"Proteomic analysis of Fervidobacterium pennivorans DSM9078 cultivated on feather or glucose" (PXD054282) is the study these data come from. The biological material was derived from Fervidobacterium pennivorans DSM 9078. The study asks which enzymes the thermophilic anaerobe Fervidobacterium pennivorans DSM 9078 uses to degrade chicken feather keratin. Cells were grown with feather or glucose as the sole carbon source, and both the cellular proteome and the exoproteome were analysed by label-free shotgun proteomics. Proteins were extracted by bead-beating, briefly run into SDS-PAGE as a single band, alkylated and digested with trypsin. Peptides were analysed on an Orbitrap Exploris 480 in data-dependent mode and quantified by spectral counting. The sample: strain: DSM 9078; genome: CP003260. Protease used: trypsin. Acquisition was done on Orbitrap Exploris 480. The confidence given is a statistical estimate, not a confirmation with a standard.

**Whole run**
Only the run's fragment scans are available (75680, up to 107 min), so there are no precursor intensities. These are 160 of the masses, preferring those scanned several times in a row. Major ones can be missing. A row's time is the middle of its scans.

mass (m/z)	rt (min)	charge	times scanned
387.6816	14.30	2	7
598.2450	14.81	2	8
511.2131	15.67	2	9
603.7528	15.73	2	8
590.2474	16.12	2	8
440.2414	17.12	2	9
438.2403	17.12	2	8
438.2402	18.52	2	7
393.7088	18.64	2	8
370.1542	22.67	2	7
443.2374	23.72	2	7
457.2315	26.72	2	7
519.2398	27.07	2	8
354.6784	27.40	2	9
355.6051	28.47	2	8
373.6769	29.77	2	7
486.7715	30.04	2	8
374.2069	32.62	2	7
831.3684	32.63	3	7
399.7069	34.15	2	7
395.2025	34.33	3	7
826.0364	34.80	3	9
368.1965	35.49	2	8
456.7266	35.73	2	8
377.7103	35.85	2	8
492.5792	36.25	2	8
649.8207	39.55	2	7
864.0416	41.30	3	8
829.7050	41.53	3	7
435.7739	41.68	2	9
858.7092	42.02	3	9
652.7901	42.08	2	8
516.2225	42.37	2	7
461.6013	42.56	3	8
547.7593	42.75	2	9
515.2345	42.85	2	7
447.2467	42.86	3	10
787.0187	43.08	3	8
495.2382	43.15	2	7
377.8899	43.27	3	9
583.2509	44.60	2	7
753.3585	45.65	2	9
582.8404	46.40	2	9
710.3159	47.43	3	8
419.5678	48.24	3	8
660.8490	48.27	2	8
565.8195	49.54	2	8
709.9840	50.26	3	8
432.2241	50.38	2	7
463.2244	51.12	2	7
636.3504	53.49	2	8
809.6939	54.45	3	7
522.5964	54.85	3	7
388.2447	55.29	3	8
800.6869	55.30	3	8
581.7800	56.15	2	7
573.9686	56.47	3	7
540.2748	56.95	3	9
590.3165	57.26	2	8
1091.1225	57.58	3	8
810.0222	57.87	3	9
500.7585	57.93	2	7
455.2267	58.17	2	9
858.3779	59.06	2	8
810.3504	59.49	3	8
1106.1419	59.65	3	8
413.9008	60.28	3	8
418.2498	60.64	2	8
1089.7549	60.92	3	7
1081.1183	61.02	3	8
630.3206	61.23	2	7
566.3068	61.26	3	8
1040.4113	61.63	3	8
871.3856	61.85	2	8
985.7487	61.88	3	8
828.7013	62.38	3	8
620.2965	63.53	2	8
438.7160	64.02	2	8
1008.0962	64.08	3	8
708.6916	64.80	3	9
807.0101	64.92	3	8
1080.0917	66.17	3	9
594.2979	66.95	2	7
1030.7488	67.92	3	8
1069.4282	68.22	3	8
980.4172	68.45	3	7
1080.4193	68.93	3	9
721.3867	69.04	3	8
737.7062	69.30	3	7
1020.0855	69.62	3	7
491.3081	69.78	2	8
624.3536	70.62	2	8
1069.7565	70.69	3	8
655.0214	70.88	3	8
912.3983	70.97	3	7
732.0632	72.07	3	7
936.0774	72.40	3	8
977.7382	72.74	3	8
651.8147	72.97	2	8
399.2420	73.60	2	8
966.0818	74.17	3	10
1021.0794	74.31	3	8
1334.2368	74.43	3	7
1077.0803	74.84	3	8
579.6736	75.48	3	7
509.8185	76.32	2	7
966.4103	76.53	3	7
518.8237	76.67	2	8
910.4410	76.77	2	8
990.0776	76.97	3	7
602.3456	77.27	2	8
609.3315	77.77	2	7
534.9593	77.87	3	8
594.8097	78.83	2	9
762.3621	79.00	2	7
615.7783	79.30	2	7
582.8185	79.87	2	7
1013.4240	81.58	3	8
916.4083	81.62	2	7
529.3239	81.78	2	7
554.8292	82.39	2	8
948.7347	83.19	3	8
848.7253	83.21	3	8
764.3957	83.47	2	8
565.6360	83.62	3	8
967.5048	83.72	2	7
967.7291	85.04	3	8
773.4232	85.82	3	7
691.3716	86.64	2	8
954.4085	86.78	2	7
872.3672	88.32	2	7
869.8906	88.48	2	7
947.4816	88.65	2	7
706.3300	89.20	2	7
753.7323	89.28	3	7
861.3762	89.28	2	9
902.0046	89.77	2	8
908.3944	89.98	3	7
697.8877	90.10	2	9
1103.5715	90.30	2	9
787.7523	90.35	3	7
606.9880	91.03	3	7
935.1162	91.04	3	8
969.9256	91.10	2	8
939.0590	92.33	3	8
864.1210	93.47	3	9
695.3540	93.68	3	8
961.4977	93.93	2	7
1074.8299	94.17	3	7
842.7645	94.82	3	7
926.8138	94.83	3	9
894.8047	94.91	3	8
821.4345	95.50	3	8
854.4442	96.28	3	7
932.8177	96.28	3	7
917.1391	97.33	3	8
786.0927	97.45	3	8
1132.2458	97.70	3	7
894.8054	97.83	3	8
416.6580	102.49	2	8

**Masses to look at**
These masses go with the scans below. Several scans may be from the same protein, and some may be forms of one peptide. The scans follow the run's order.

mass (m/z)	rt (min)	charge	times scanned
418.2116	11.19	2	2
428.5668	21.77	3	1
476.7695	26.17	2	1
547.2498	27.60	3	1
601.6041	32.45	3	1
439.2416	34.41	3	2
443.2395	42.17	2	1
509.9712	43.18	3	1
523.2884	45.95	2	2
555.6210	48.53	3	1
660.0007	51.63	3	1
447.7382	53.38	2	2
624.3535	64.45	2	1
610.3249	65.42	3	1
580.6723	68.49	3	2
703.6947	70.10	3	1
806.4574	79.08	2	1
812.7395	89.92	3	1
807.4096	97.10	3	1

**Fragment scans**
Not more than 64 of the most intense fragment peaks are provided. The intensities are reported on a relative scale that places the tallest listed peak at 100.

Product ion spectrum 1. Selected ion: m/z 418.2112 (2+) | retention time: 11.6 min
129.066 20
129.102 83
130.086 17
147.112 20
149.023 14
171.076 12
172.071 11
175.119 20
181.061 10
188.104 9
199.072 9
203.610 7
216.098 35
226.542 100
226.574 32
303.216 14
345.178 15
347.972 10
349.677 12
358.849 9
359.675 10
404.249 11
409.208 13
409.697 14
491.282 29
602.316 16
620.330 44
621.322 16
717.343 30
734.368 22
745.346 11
Candidate sequences:
#1 TNESKEK	99%
Peak identities: {"y1-H2O": 129.102, "y1-NH3": 130.086, "y1": 147.112, "a2": 188.104, "b2-NH3": 199.072, "b2": 216.098, "int(ESK)": 345.178, "y3": 404.249, "precursor-H2O++": 409.208, "precursor-NH3++": 409.697, "y4": 491.282, "y5-H2O": 602.316, "y5": 620.330, "y6-NH3": 717.343, "y6": 734.368}

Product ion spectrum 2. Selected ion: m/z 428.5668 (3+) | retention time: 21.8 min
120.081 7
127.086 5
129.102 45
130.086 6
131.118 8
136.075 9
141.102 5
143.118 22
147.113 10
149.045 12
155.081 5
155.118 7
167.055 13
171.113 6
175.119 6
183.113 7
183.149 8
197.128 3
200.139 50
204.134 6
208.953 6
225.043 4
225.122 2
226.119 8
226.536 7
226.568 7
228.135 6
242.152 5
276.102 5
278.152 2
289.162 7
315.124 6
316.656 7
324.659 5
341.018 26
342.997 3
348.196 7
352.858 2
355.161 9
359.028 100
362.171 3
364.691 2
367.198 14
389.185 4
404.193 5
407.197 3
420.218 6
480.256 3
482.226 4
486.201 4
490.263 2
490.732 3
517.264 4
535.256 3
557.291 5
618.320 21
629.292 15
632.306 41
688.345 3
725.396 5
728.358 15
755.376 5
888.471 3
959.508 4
Candidate sequences:
#1 GIGPAYADKVHR	99%
Peak identities: {"Y immonium": 136.075, "a2": 143.118, "b2": 171.113, "y1": 175.119, "a3": 200.139, "b3": 228.135, "y9+++": 352.858, "y8++": 480.256, "y10++": 557.291, "y6": 725.396, "y7": 888.471, "y8": 959.508}

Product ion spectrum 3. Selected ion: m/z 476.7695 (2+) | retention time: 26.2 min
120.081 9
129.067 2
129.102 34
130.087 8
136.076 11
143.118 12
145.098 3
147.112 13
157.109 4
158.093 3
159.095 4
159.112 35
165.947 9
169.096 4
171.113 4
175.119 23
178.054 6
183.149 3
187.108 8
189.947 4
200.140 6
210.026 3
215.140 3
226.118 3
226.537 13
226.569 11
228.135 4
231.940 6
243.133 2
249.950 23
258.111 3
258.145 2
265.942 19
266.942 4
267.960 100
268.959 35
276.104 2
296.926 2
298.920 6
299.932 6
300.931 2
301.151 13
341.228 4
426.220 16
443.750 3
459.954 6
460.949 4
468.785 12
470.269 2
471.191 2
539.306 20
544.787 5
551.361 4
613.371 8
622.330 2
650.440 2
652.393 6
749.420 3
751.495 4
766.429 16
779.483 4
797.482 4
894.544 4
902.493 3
Candidate sequences:
#1 SVNLLGGHR	99%
Peak identities: {"y1-H2O": 157.109, "y1-NH3": 158.093, "a2": 159.112, "b2-H2O": 169.096, "y1": 175.119, "b2": 187.108, "int(LGG)": 228.135, "b3": 301.151, "y4": 426.220, "y5": 539.306, "y6": 652.393, "y7": 766.429}

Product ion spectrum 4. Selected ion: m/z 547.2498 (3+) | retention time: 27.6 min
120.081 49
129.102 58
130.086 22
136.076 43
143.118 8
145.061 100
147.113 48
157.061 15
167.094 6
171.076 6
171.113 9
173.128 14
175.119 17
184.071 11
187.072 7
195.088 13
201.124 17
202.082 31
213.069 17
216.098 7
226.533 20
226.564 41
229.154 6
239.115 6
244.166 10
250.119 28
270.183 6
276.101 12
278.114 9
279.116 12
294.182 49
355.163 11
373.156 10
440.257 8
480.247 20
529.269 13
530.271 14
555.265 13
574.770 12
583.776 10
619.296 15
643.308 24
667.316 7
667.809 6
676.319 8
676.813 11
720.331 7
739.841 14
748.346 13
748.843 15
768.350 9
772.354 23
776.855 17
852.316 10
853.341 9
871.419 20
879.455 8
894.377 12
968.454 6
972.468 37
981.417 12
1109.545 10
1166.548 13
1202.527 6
Candidate sequences:
#1 SGGSNAGHTVEYGEFK	99%
Peak identities: {"F immonium": 120.081, "y1-H2O": 129.102, "y1-NH3": 130.086, "Y immonium": 136.076, "b2": 145.061, "y1": 147.113, "int(GH-CO)": 167.094, "int(TV-CO)": 173.128, "b3-H2O": 184.071, "int(GE)": 187.072, "int(GH)": 195.088, "int(TV)": 201.124, "b3": 202.082, "int(HT)": 239.115, "y2": 294.182, "y4": 480.247, "y9++": 555.265, "y10-H2O++": 574.770, "y10++": 583.776, "y11++": 619.296, "y5": 643.308, "y12-H2O++": 667.316, "y12-NH3++": 667.809, "y12++": 676.319, "y14++": 748.346, "y14++ 13C": 748.843, "y6": 772.354, "y15++": 776.855, "y7": 871.419, "y8": 972.468, "y10": 1166.548}

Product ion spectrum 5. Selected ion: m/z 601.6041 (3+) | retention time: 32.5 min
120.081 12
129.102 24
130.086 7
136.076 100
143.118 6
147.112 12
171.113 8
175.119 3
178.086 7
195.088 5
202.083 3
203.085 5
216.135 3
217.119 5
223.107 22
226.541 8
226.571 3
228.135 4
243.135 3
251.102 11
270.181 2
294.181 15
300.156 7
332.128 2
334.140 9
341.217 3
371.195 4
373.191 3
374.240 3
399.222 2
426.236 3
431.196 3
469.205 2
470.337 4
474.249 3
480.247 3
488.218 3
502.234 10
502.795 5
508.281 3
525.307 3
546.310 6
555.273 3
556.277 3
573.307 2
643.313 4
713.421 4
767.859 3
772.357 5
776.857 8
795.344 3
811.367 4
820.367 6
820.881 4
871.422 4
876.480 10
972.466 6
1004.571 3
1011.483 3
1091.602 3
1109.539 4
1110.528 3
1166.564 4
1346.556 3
Against scan 4, the neutral mass is about 163.06 Da heavier. The peaks in common include that scan's y4, y5, y6, y7, y8, y9++, y10 and y15++.
Candidate sequences:
#1 YSGGSNAGHTVEYGEFK	99%
Peak identities: {"F immonium": 120.081, "y1-H2O": 129.102, "y1-NH3": 130.086, "Y immonium": 136.076, "y1": 147.112, "int(GH)": 195.088, "int(SN)": 202.083, "a2": 223.107, "b2": 251.102, "y2": 294.181, "int(GEF)": 334.140, "y4": 480.247, "y9++": 555.273, "y5": 643.313, "y15-H2O++": 767.859, "y6": 772.357, "y15++": 776.857, "y16-H2O++": 811.367, "y16++": 820.367, "y7": 871.422, "y8": 972.466, "y9": 1109.539, "y10": 1166.564}

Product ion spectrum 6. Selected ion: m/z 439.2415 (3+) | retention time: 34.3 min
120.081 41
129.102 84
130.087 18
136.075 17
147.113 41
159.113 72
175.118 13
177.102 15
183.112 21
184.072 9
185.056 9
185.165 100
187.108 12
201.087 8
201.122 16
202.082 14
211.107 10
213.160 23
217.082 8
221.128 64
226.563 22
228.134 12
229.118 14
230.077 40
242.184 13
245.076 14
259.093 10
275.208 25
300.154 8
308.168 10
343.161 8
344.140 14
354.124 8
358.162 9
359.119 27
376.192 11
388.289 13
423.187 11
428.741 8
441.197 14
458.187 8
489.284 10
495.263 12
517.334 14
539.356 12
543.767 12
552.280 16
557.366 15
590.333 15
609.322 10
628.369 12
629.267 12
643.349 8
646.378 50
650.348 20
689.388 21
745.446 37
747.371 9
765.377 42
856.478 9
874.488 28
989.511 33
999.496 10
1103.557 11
Candidate sequences:
#1 VLNDEVEELKK	99%
Peak identities: {"y1-H2O": 129.102, "y1-NH3": 130.087, "y1": 147.113, "a2": 185.165, "b2": 213.160, "y2": 275.208, "int(LND)": 343.161, "int(EVE)": 358.162, "int(NDE)": 359.119, "y3": 388.289, "y7-H2O++": 428.741, "int(NDEV)": 458.187, "y8++": 495.263, "y4": 517.334, "y9-NH3++": 543.767, "y9++": 552.280, "y5-H2O": 628.369, "y5": 646.378, "y6": 745.446, "y7-H2O": 856.478, "y7": 874.488, "y8": 989.511, "y9": 1103.557}

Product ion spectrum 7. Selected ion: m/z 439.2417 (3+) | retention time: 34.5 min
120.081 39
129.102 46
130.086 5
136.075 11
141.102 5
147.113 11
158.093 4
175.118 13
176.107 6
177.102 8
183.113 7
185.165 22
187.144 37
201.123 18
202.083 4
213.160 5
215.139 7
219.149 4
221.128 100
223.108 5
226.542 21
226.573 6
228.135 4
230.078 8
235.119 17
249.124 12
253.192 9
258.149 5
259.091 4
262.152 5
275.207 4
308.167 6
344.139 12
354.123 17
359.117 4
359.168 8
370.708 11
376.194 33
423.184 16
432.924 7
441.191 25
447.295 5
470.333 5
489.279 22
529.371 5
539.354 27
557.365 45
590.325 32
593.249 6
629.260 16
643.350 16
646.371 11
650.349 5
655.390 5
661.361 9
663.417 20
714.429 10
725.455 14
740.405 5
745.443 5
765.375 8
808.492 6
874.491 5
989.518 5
The same precursor as scan 6 and at about the same time. Recurring here: scan 6's b2, y1, y2, y5, y6, y7 and y8.
Candidate sequences:
#1 VLNDEVEELKK	90%
Peak identities: {"y1-H2O": 129.102, "y1-NH3": 130.086, "y1": 147.113, "a2": 185.165, "b2": 213.160, "y2": 275.207, "y5": 646.371, "y6": 745.443, "y7": 874.491, "y8": 989.518}

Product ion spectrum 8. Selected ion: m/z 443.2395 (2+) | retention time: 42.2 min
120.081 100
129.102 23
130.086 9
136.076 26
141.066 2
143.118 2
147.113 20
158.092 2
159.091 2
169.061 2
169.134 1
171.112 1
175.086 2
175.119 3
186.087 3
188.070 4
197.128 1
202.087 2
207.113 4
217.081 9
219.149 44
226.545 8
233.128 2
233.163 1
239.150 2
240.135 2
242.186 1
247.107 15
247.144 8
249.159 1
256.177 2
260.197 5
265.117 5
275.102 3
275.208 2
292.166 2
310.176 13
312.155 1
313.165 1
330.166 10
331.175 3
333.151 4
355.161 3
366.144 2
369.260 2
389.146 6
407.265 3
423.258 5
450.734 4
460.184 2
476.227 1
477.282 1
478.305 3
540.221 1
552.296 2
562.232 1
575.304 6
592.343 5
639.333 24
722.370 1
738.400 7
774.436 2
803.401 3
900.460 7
Candidate sequences:
#1 FVSELYK	99%
Peak identities: {"F immonium": 120.081, "y1-H2O": 129.102, "y1-NH3": 130.086, "Y immonium": 136.076, "y1": 147.113, "int(SE)": 217.081, "a2": 219.149, "b2": 247.144, "y2-H2O": 292.166, "y2": 310.176, "int(SEL-H2O)": 312.155, "int(SEL)": 330.166, "y3": 423.258, "y4": 552.296, "y5": 639.333, "y6": 738.400}

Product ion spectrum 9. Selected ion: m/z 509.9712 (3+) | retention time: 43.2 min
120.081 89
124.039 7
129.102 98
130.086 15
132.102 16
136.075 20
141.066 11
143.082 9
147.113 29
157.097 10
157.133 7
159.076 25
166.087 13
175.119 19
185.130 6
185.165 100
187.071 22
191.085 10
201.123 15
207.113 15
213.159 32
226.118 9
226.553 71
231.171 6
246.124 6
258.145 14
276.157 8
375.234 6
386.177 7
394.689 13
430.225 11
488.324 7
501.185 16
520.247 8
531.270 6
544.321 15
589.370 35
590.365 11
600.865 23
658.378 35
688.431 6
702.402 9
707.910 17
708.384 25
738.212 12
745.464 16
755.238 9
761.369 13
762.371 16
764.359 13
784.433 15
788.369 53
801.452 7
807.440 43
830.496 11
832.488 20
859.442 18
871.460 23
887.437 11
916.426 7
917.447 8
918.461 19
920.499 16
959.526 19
Candidate sequences:
#1 LVDLKEKELALEK	99%
Peak identities: {"y1-H2O": 129.102, "y1-NH3": 130.086, "y1": 147.113, "a2": 185.165, "b2": 213.159, "y2-H2O": 258.145, "y2": 276.157, "y9++": 544.321, "y10++": 600.865, "y11++": 658.378, "y6": 702.402, "y12++": 707.910, "y7": 830.496}

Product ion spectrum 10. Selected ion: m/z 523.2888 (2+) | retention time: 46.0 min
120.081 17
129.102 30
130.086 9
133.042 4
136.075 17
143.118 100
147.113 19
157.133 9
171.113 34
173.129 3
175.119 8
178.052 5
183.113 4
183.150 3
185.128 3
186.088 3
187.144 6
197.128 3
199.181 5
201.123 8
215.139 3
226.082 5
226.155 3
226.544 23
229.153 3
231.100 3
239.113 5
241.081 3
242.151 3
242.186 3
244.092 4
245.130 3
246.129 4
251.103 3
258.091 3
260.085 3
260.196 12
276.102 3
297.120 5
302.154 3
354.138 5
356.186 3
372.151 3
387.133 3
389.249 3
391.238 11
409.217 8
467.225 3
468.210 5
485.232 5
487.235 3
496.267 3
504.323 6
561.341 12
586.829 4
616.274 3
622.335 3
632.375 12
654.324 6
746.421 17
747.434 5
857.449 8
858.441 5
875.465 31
Candidate sequences:
#1 AVENAGLMLK	99%
Peak identities: {"y1-H2O": 129.102, "y1-NH3": 130.086, "a2": 143.118, "y1": 147.113, "b2": 171.113, "int(NA)": 186.088, "int(EN-H2O)": 226.082, "int(AGL)": 242.151, "y2-H2O": 242.186, "int(EN)": 244.092, "int(LM)": 245.130, "y2": 260.196, "int(GLM)": 302.154, "int(ENAG)": 372.151, "y3": 391.238, "b5-H2O": 467.225, "b5-NH3": 468.210, "b5": 485.232, "y4": 504.323, "y5": 561.341, "y6": 632.375, "y7": 746.421, "y8-H2O": 857.449, "y8-NH3": 858.441, "y8": 875.465}

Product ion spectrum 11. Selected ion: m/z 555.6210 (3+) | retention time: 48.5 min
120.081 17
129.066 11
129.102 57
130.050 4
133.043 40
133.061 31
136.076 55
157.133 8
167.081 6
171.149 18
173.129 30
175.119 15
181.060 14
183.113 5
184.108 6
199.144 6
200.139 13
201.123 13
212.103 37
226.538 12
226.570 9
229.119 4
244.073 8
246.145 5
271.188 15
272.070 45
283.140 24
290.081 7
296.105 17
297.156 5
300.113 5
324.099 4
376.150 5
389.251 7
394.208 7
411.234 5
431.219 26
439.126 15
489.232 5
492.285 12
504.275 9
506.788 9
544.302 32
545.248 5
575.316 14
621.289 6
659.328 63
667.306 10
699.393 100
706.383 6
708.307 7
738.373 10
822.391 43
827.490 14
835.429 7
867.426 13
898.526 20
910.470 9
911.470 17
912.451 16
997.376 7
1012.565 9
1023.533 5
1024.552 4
Candidate sequences:
#1 AIKLEGGEEYADTIR	90%
Peak identities: {"Y immonium": 136.076, "a2": 157.133, "y1": 175.119, "y3": 389.251, "y4": 504.275, "y5": 575.316, "y6": 738.373, "y7": 867.426}

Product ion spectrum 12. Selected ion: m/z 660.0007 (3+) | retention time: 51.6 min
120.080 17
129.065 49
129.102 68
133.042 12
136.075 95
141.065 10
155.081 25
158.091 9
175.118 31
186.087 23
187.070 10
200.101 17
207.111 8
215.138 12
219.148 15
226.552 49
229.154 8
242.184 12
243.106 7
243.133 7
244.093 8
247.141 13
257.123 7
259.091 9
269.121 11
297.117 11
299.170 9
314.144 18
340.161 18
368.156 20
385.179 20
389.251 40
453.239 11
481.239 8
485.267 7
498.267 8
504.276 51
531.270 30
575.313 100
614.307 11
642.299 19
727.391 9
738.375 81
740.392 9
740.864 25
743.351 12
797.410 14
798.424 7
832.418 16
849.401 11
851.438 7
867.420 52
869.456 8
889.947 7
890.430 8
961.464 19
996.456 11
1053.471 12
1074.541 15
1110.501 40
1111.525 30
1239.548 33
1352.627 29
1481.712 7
Against scan 11, this peptide measures about 313.14 Da heavier. The peaks in common include that scan's y1, y3, y4, y5, y6 and y7.
Candidate sequences:
#1 AGANAIKLEGGEEYADTIR	99%
Peak identities: {"b2": 129.065, "Y immonium": 136.075, "y1-NH3": 158.091, "y1": 175.118, "int(AN)": 186.087, "int(EG)": 187.070, "b3": 200.101, "int(TI)": 215.138, "int(IK)": 242.184, "int(GAN)": 243.106, "int(LE)": 243.133, "int(EGG)": 244.093, "int(ANA)": 257.123, "int(EE)": 259.091, "b4-NH3": 297.117, "int(NAI)": 299.170, "b4": 314.144, "b5-NH3": 368.156, "b5": 385.179, "y3": 389.251, "b6-NH3": 481.239, "b6": 498.267, "y4": 504.276, "y5": 575.313, "y6": 738.375, "y13++": 740.864, "y14++": 797.410, "y7-H2O": 849.401, "y7": 867.420, "y16++": 889.947, "y8": 996.456, "y9": 1053.471, "y10": 1110.501, "y11": 1239.548, "y12": 1352.627}

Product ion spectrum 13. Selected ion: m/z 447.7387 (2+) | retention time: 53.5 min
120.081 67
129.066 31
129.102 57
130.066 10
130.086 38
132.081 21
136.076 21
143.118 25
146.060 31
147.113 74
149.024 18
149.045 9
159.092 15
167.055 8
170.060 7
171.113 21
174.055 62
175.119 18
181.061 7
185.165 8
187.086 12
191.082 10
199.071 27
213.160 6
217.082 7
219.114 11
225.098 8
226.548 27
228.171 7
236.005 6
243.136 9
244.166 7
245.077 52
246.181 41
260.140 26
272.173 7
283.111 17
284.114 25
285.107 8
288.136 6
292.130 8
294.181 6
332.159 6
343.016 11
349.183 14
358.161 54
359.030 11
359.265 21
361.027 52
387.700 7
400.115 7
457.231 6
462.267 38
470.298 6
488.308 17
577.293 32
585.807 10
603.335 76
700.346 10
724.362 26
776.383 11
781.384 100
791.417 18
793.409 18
Candidate sequences:
#1 IGFDISSR	99%
Peak identities: {"F immonium": 120.081, "a2": 143.118, "b2": 171.113, "y1": 175.119, "y3-NH3": 332.159, "y3": 349.183, "y4": 462.267, "y5": 577.293, "y6": 724.362, "y7": 781.384}

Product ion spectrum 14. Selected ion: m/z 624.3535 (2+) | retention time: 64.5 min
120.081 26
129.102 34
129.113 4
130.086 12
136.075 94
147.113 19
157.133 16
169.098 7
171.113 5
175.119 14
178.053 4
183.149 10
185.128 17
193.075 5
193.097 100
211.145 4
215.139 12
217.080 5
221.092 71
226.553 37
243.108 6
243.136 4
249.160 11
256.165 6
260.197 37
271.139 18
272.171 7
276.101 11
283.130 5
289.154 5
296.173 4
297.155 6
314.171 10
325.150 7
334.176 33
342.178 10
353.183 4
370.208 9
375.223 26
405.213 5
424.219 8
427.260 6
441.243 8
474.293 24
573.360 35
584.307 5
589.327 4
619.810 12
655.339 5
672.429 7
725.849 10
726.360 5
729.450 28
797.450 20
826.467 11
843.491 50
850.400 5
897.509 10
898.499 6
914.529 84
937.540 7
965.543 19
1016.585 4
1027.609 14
Candidate sequences:
#1 GYIANGVVVDLK	99%
Peak identities: {"y1-H2O": 129.102, "y1-NH3": 130.086, "Y immonium": 136.075, "y1": 147.113, "int(IA-CO)": 157.133, "int(IA)": 185.128, "a2": 193.097, "b2": 221.092, "int(ANG)": 243.108, "int(GVV)": 256.165, "y2": 260.197, "int(NGV)": 271.139, "int(VVD)": 314.171, "b3": 334.176, "int(ANGV)": 342.178, "int(NGVV)": 370.208, "y3": 375.223, "b4": 405.213, "y4": 474.293, "y5": 573.360, "y6": 672.429, "y7": 729.450, "y8-NH3": 826.467, "y8": 843.491, "y9-NH3": 897.509, "y9": 914.529, "y10": 1027.609}

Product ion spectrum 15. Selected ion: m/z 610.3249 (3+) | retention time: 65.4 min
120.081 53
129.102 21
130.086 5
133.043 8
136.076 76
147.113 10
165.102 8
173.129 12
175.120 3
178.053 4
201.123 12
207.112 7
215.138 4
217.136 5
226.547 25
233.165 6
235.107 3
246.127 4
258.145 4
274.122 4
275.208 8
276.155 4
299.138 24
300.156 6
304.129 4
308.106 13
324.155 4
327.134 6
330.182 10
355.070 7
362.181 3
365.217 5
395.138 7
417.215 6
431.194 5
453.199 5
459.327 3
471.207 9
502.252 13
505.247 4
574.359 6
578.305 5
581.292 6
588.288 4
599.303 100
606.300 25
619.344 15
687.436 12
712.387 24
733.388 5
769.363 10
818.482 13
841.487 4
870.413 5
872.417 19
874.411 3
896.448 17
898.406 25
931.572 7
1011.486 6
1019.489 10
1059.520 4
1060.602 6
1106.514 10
Candidate sequences:
#1 RYANTYEIMLDAIKK	99%
Peak identities: {"y1-H2O": 129.102, "y1-NH3": 130.086, "Y immonium": 136.076, "y1": 147.113, "y2": 275.208, "int(LDA)": 300.156, "int(MLDA)": 431.194, "y4": 459.327, "b4": 505.247, "y5": 574.359, "a5": 578.305, "b5-H2O": 588.288, "b5": 606.300, "y6": 687.436, "b6": 769.363, "y7": 818.482, "a7": 870.413, "b7": 898.406, "y8": 931.572, "b8": 1011.486, "y9": 1060.602}
Apparently also in the isolation window: LSFC[+57.0215]LPPEEK, 2+, precursor 610.30. Ions: b2 201.123, y2 276.155, y4 502.252, y5 599.303, y6 712.387, y7 872.417, y8 1019.489, y9 1106.514

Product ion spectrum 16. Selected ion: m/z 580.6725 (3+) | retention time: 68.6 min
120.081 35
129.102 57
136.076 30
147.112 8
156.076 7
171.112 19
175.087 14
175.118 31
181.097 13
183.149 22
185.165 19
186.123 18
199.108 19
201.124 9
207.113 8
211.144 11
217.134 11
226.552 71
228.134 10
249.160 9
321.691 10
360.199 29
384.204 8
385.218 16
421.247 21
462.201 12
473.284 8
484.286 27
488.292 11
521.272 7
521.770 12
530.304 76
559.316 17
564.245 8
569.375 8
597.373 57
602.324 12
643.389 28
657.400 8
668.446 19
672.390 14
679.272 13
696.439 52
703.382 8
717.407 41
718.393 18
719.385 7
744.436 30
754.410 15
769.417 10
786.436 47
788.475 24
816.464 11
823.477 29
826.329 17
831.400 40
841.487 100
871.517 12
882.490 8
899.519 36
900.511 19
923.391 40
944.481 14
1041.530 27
Candidate sequences:
#1 KITESINIPTIGIGAGR	99%
Peak identities: {"y1": 175.118, "int(GIG)": 228.134, "y4": 360.199, "y9++": 421.247, "y5": 473.284, "y6": 530.304, "y7": 643.389, "b6": 672.390, "y8": 744.436, "b7-NH3": 769.417, "b7": 786.436, "y9-H2O": 823.477, "y9": 841.487, "b8-NH3": 882.490, "b8": 899.519}

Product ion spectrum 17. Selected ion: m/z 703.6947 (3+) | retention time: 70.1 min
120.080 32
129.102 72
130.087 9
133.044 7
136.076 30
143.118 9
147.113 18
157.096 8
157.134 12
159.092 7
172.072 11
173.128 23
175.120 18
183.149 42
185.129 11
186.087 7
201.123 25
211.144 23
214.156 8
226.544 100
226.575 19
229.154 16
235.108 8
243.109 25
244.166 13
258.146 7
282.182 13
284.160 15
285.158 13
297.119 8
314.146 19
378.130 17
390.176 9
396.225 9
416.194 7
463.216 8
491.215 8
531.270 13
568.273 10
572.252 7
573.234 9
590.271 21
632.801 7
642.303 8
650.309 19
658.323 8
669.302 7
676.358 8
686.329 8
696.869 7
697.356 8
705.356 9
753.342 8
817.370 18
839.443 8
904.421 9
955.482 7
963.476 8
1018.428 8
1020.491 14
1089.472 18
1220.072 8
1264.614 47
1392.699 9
Candidate sequences: unassigned

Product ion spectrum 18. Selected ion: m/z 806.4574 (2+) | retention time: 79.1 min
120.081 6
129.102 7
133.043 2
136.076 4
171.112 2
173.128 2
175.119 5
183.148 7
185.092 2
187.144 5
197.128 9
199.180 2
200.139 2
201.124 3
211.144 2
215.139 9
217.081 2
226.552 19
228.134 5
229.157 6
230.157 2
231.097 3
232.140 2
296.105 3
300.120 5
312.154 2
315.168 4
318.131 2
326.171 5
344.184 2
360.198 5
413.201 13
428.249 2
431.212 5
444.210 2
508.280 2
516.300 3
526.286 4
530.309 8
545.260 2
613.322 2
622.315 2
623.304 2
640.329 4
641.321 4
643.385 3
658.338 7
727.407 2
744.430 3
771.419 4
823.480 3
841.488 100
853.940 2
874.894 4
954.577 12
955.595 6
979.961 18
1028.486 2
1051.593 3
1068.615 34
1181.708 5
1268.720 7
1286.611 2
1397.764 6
Relative to scan 16, the neutral mass is about 128.10 Da lighter. The peaks in common include scan 16's y1, y4, y6, y7, y8 and y9. Shifted by that mass: that scan's b7 to 658.338 (b6 here), b8 to 771.419 (b7 here).
Candidate sequences:
#1 ITESINIPTIGIGAGR	99%
Peak identities: {"int(IG)": 171.112, "int(SI-CO)": 173.128, "y1": 175.119, "int(IP-CO)": 183.148, "a2": 187.144, "b2-H2O": 197.128, "int(IN-CO)": 200.139, "int(SI)": 201.124, "int(IP)": 211.144, "b2": 215.139, "int(ES)": 217.081, "int(IN)": 228.134, "int(TE)": 231.097, "y2": 232.140, "int(TES-H2O)": 300.120, "int(SIN)": 315.168, "int(TES)": 318.131, "b3-H2O": 326.171, "b3": 344.184, "y4": 360.198, "b4-H2O": 413.201, "int(SINI)": 428.249, "b4": 431.212, "int(ESIN)": 444.210, "b5-H2O": 526.286, "y6": 530.309, "b6-H2O": 640.329, "b6-NH3": 641.321, "y7": 643.385, "b6": 658.338, "y8-NH3": 727.407, "y8": 744.430, "b7": 771.419, "y9-H2O": 823.480, "y9": 841.488, "y10": 954.577, "y11-NH3": 1051.593, "y11": 1068.615, "y12": 1181.708, "y13": 1268.720, "y14": 1397.764}

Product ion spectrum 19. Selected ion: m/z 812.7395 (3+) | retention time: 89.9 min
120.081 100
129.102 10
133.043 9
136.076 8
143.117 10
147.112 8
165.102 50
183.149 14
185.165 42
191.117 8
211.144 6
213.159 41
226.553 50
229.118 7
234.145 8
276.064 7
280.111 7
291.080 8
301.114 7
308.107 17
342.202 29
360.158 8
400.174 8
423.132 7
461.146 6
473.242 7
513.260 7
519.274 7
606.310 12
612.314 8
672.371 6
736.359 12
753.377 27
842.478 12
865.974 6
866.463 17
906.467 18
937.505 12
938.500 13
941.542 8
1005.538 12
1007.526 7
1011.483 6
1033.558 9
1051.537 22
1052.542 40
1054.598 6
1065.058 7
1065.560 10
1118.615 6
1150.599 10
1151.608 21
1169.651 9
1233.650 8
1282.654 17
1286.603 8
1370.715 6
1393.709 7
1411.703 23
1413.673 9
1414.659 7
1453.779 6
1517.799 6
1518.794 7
Candidate sequences:
#1 FC[+57.0215]DGQVLVFHDIVGLSQM[+15.9949]NLK	99%
Peak identities: {"F immonium": 120.081, "y1-H2O": 129.102, "C(cam) immonium": 133.043, "y1": 147.112, "a2": 280.111, "int(DGQ)": 301.114, "b2": 308.107, "b3": 423.132, "int(C[+57.0215]DGQ)": 461.146, "y6-CH4SO": 672.371, "y6": 736.359, "y8": 906.467, "y9-CH4SO": 941.542, "y9": 1005.538, "y18++": 1007.526, "y19++": 1065.058, "y19++ 13C": 1065.560, "y10": 1118.615, "y11-CH4SO": 1169.651, "y11": 1233.650, "y12": 1370.715, "b12-H2O": 1413.673, "b12-NH3": 1414.659, "y13-CH4SO": 1453.779, "y13": 1517.799, "y13 13C": 1518.794}
Apparently also in the isolation window: IVEMVNAIFSGDISK, 2+, precursor 811.93. Ions: b2 213.159, y2 234.145, b3 342.202, b4 473.242, y5 519.274, y6 606.310, y7 753.377, y8 866.463, y10 1051.537

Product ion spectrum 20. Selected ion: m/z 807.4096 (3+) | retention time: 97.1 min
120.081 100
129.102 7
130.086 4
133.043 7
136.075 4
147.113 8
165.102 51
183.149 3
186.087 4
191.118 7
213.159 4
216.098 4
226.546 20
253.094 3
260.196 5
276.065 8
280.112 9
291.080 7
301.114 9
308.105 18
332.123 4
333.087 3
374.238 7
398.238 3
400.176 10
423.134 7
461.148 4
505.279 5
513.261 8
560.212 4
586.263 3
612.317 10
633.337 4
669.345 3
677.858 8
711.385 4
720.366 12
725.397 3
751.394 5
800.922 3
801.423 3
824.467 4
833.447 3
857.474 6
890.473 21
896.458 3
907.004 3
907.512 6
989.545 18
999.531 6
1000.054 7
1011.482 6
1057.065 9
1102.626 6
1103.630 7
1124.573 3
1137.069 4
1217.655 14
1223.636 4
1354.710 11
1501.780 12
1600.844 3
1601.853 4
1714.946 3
Compared with scan 19, the neutral mass is about 15.99 Da lighter. Shared peaks include scan 19's b2, b3 and y1. Shifted by that mass: scan 19's y6 to 720.366, y8 to 890.473, y9 to 989.545, y10 to 1102.626, y11 to 1217.655.
Candidate sequences:
#1 FC[+57.0215]DGQVLVFHDIVGLSQMNLK	99%
Peak identities: {"F immonium": 120.081, "y1-H2O": 129.102, "y1-NH3": 130.086, "C(cam) immonium": 133.043, "y1": 147.113, "int(GQ)": 186.087, "int(VL)": 213.159, "int(SQ)": 216.098, "int(HD)": 253.094, "y2": 260.196, "int(C[+57.0215]D)": 276.065, "a2": 280.112, "int(DGQ)": 301.114, "b2": 308.105, "int(C[+57.0215]DG)": 333.087, "y3": 374.238, "int(GQVL)": 398.238, "b3": 423.134, "y4": 505.279, "y5": 633.337, "y12-NH3++": 669.345, "y12++": 677.858, "y6": 720.366, "y13++": 751.394, "y14++": 800.922, "y14++ 13C": 801.423, "y7": 833.447, "y15++": 857.474, "y8": 890.473, "y16++": 907.004, "y16++ 13C": 907.512, "y9": 989.545, "y19++": 1057.065, "y10": 1102.626, "y10 13C": 1103.630, "y20++": 1137.069, "y11": 1217.655, "y12": 1354.710, "y13": 1501.780, "y14": 1600.844, "y14 13C": 1601.853}

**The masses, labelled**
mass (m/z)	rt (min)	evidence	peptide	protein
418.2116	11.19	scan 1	TNESKEK	panB
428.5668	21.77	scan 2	GIGPAYADKVHR	purA
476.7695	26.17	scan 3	SVNLLGGHR	panB
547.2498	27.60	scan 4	SGGSNAGHTVEYGEFK	purA
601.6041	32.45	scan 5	YSGGSNAGHTVEYGEFK	purA
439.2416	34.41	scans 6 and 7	VLNDEVEELKK	purA
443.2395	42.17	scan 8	FVSELYK	purA
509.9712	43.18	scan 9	LVDLKEKELALEK	purA
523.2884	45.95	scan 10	AVENAGLMLK	panB
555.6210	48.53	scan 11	AIKLEGGEEYADTIR	panB
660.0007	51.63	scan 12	AGANAIKLEGGEEYADTIR	panB
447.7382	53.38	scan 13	IGFDISSR	purA
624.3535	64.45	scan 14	GYIANGVVVDLK	purA
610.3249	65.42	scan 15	RYANTYEIMLDAIKK	panB
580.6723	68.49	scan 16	KITESINIPTIGIGAGR	panB
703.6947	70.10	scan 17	unknown	-
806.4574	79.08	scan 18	ITESINIPTIGIGAGR	panB
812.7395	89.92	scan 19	FC[+57.0215]DGQVLVFHDIVGLSQM[+15.9949]NLK	panB
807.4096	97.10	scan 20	FC[+57.0215]DGQVLVFHDIVGLSQMNLK	panB

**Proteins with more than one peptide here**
- Scans 1, 3, 10, 11, 12, 15, 16, 18, 19 and 20: 9 peptides of 3-methyl-2-oxobutanoate hydroxymethyltransferase (panB, H9UEL1). These scans cover residues 96-124, 143-151, 156-162, 190-227 and 231-245 of its 263 residues.
- Scans 2, 4, 5, 6, 7, 8, 9, 13 and 14: 8 peptides of Adenylosuccinate synthetase (purA, H9UDX1). These scans cover residues 32-48, 65-95, 131-142, 147-159 and 162-168 of its 405 residues.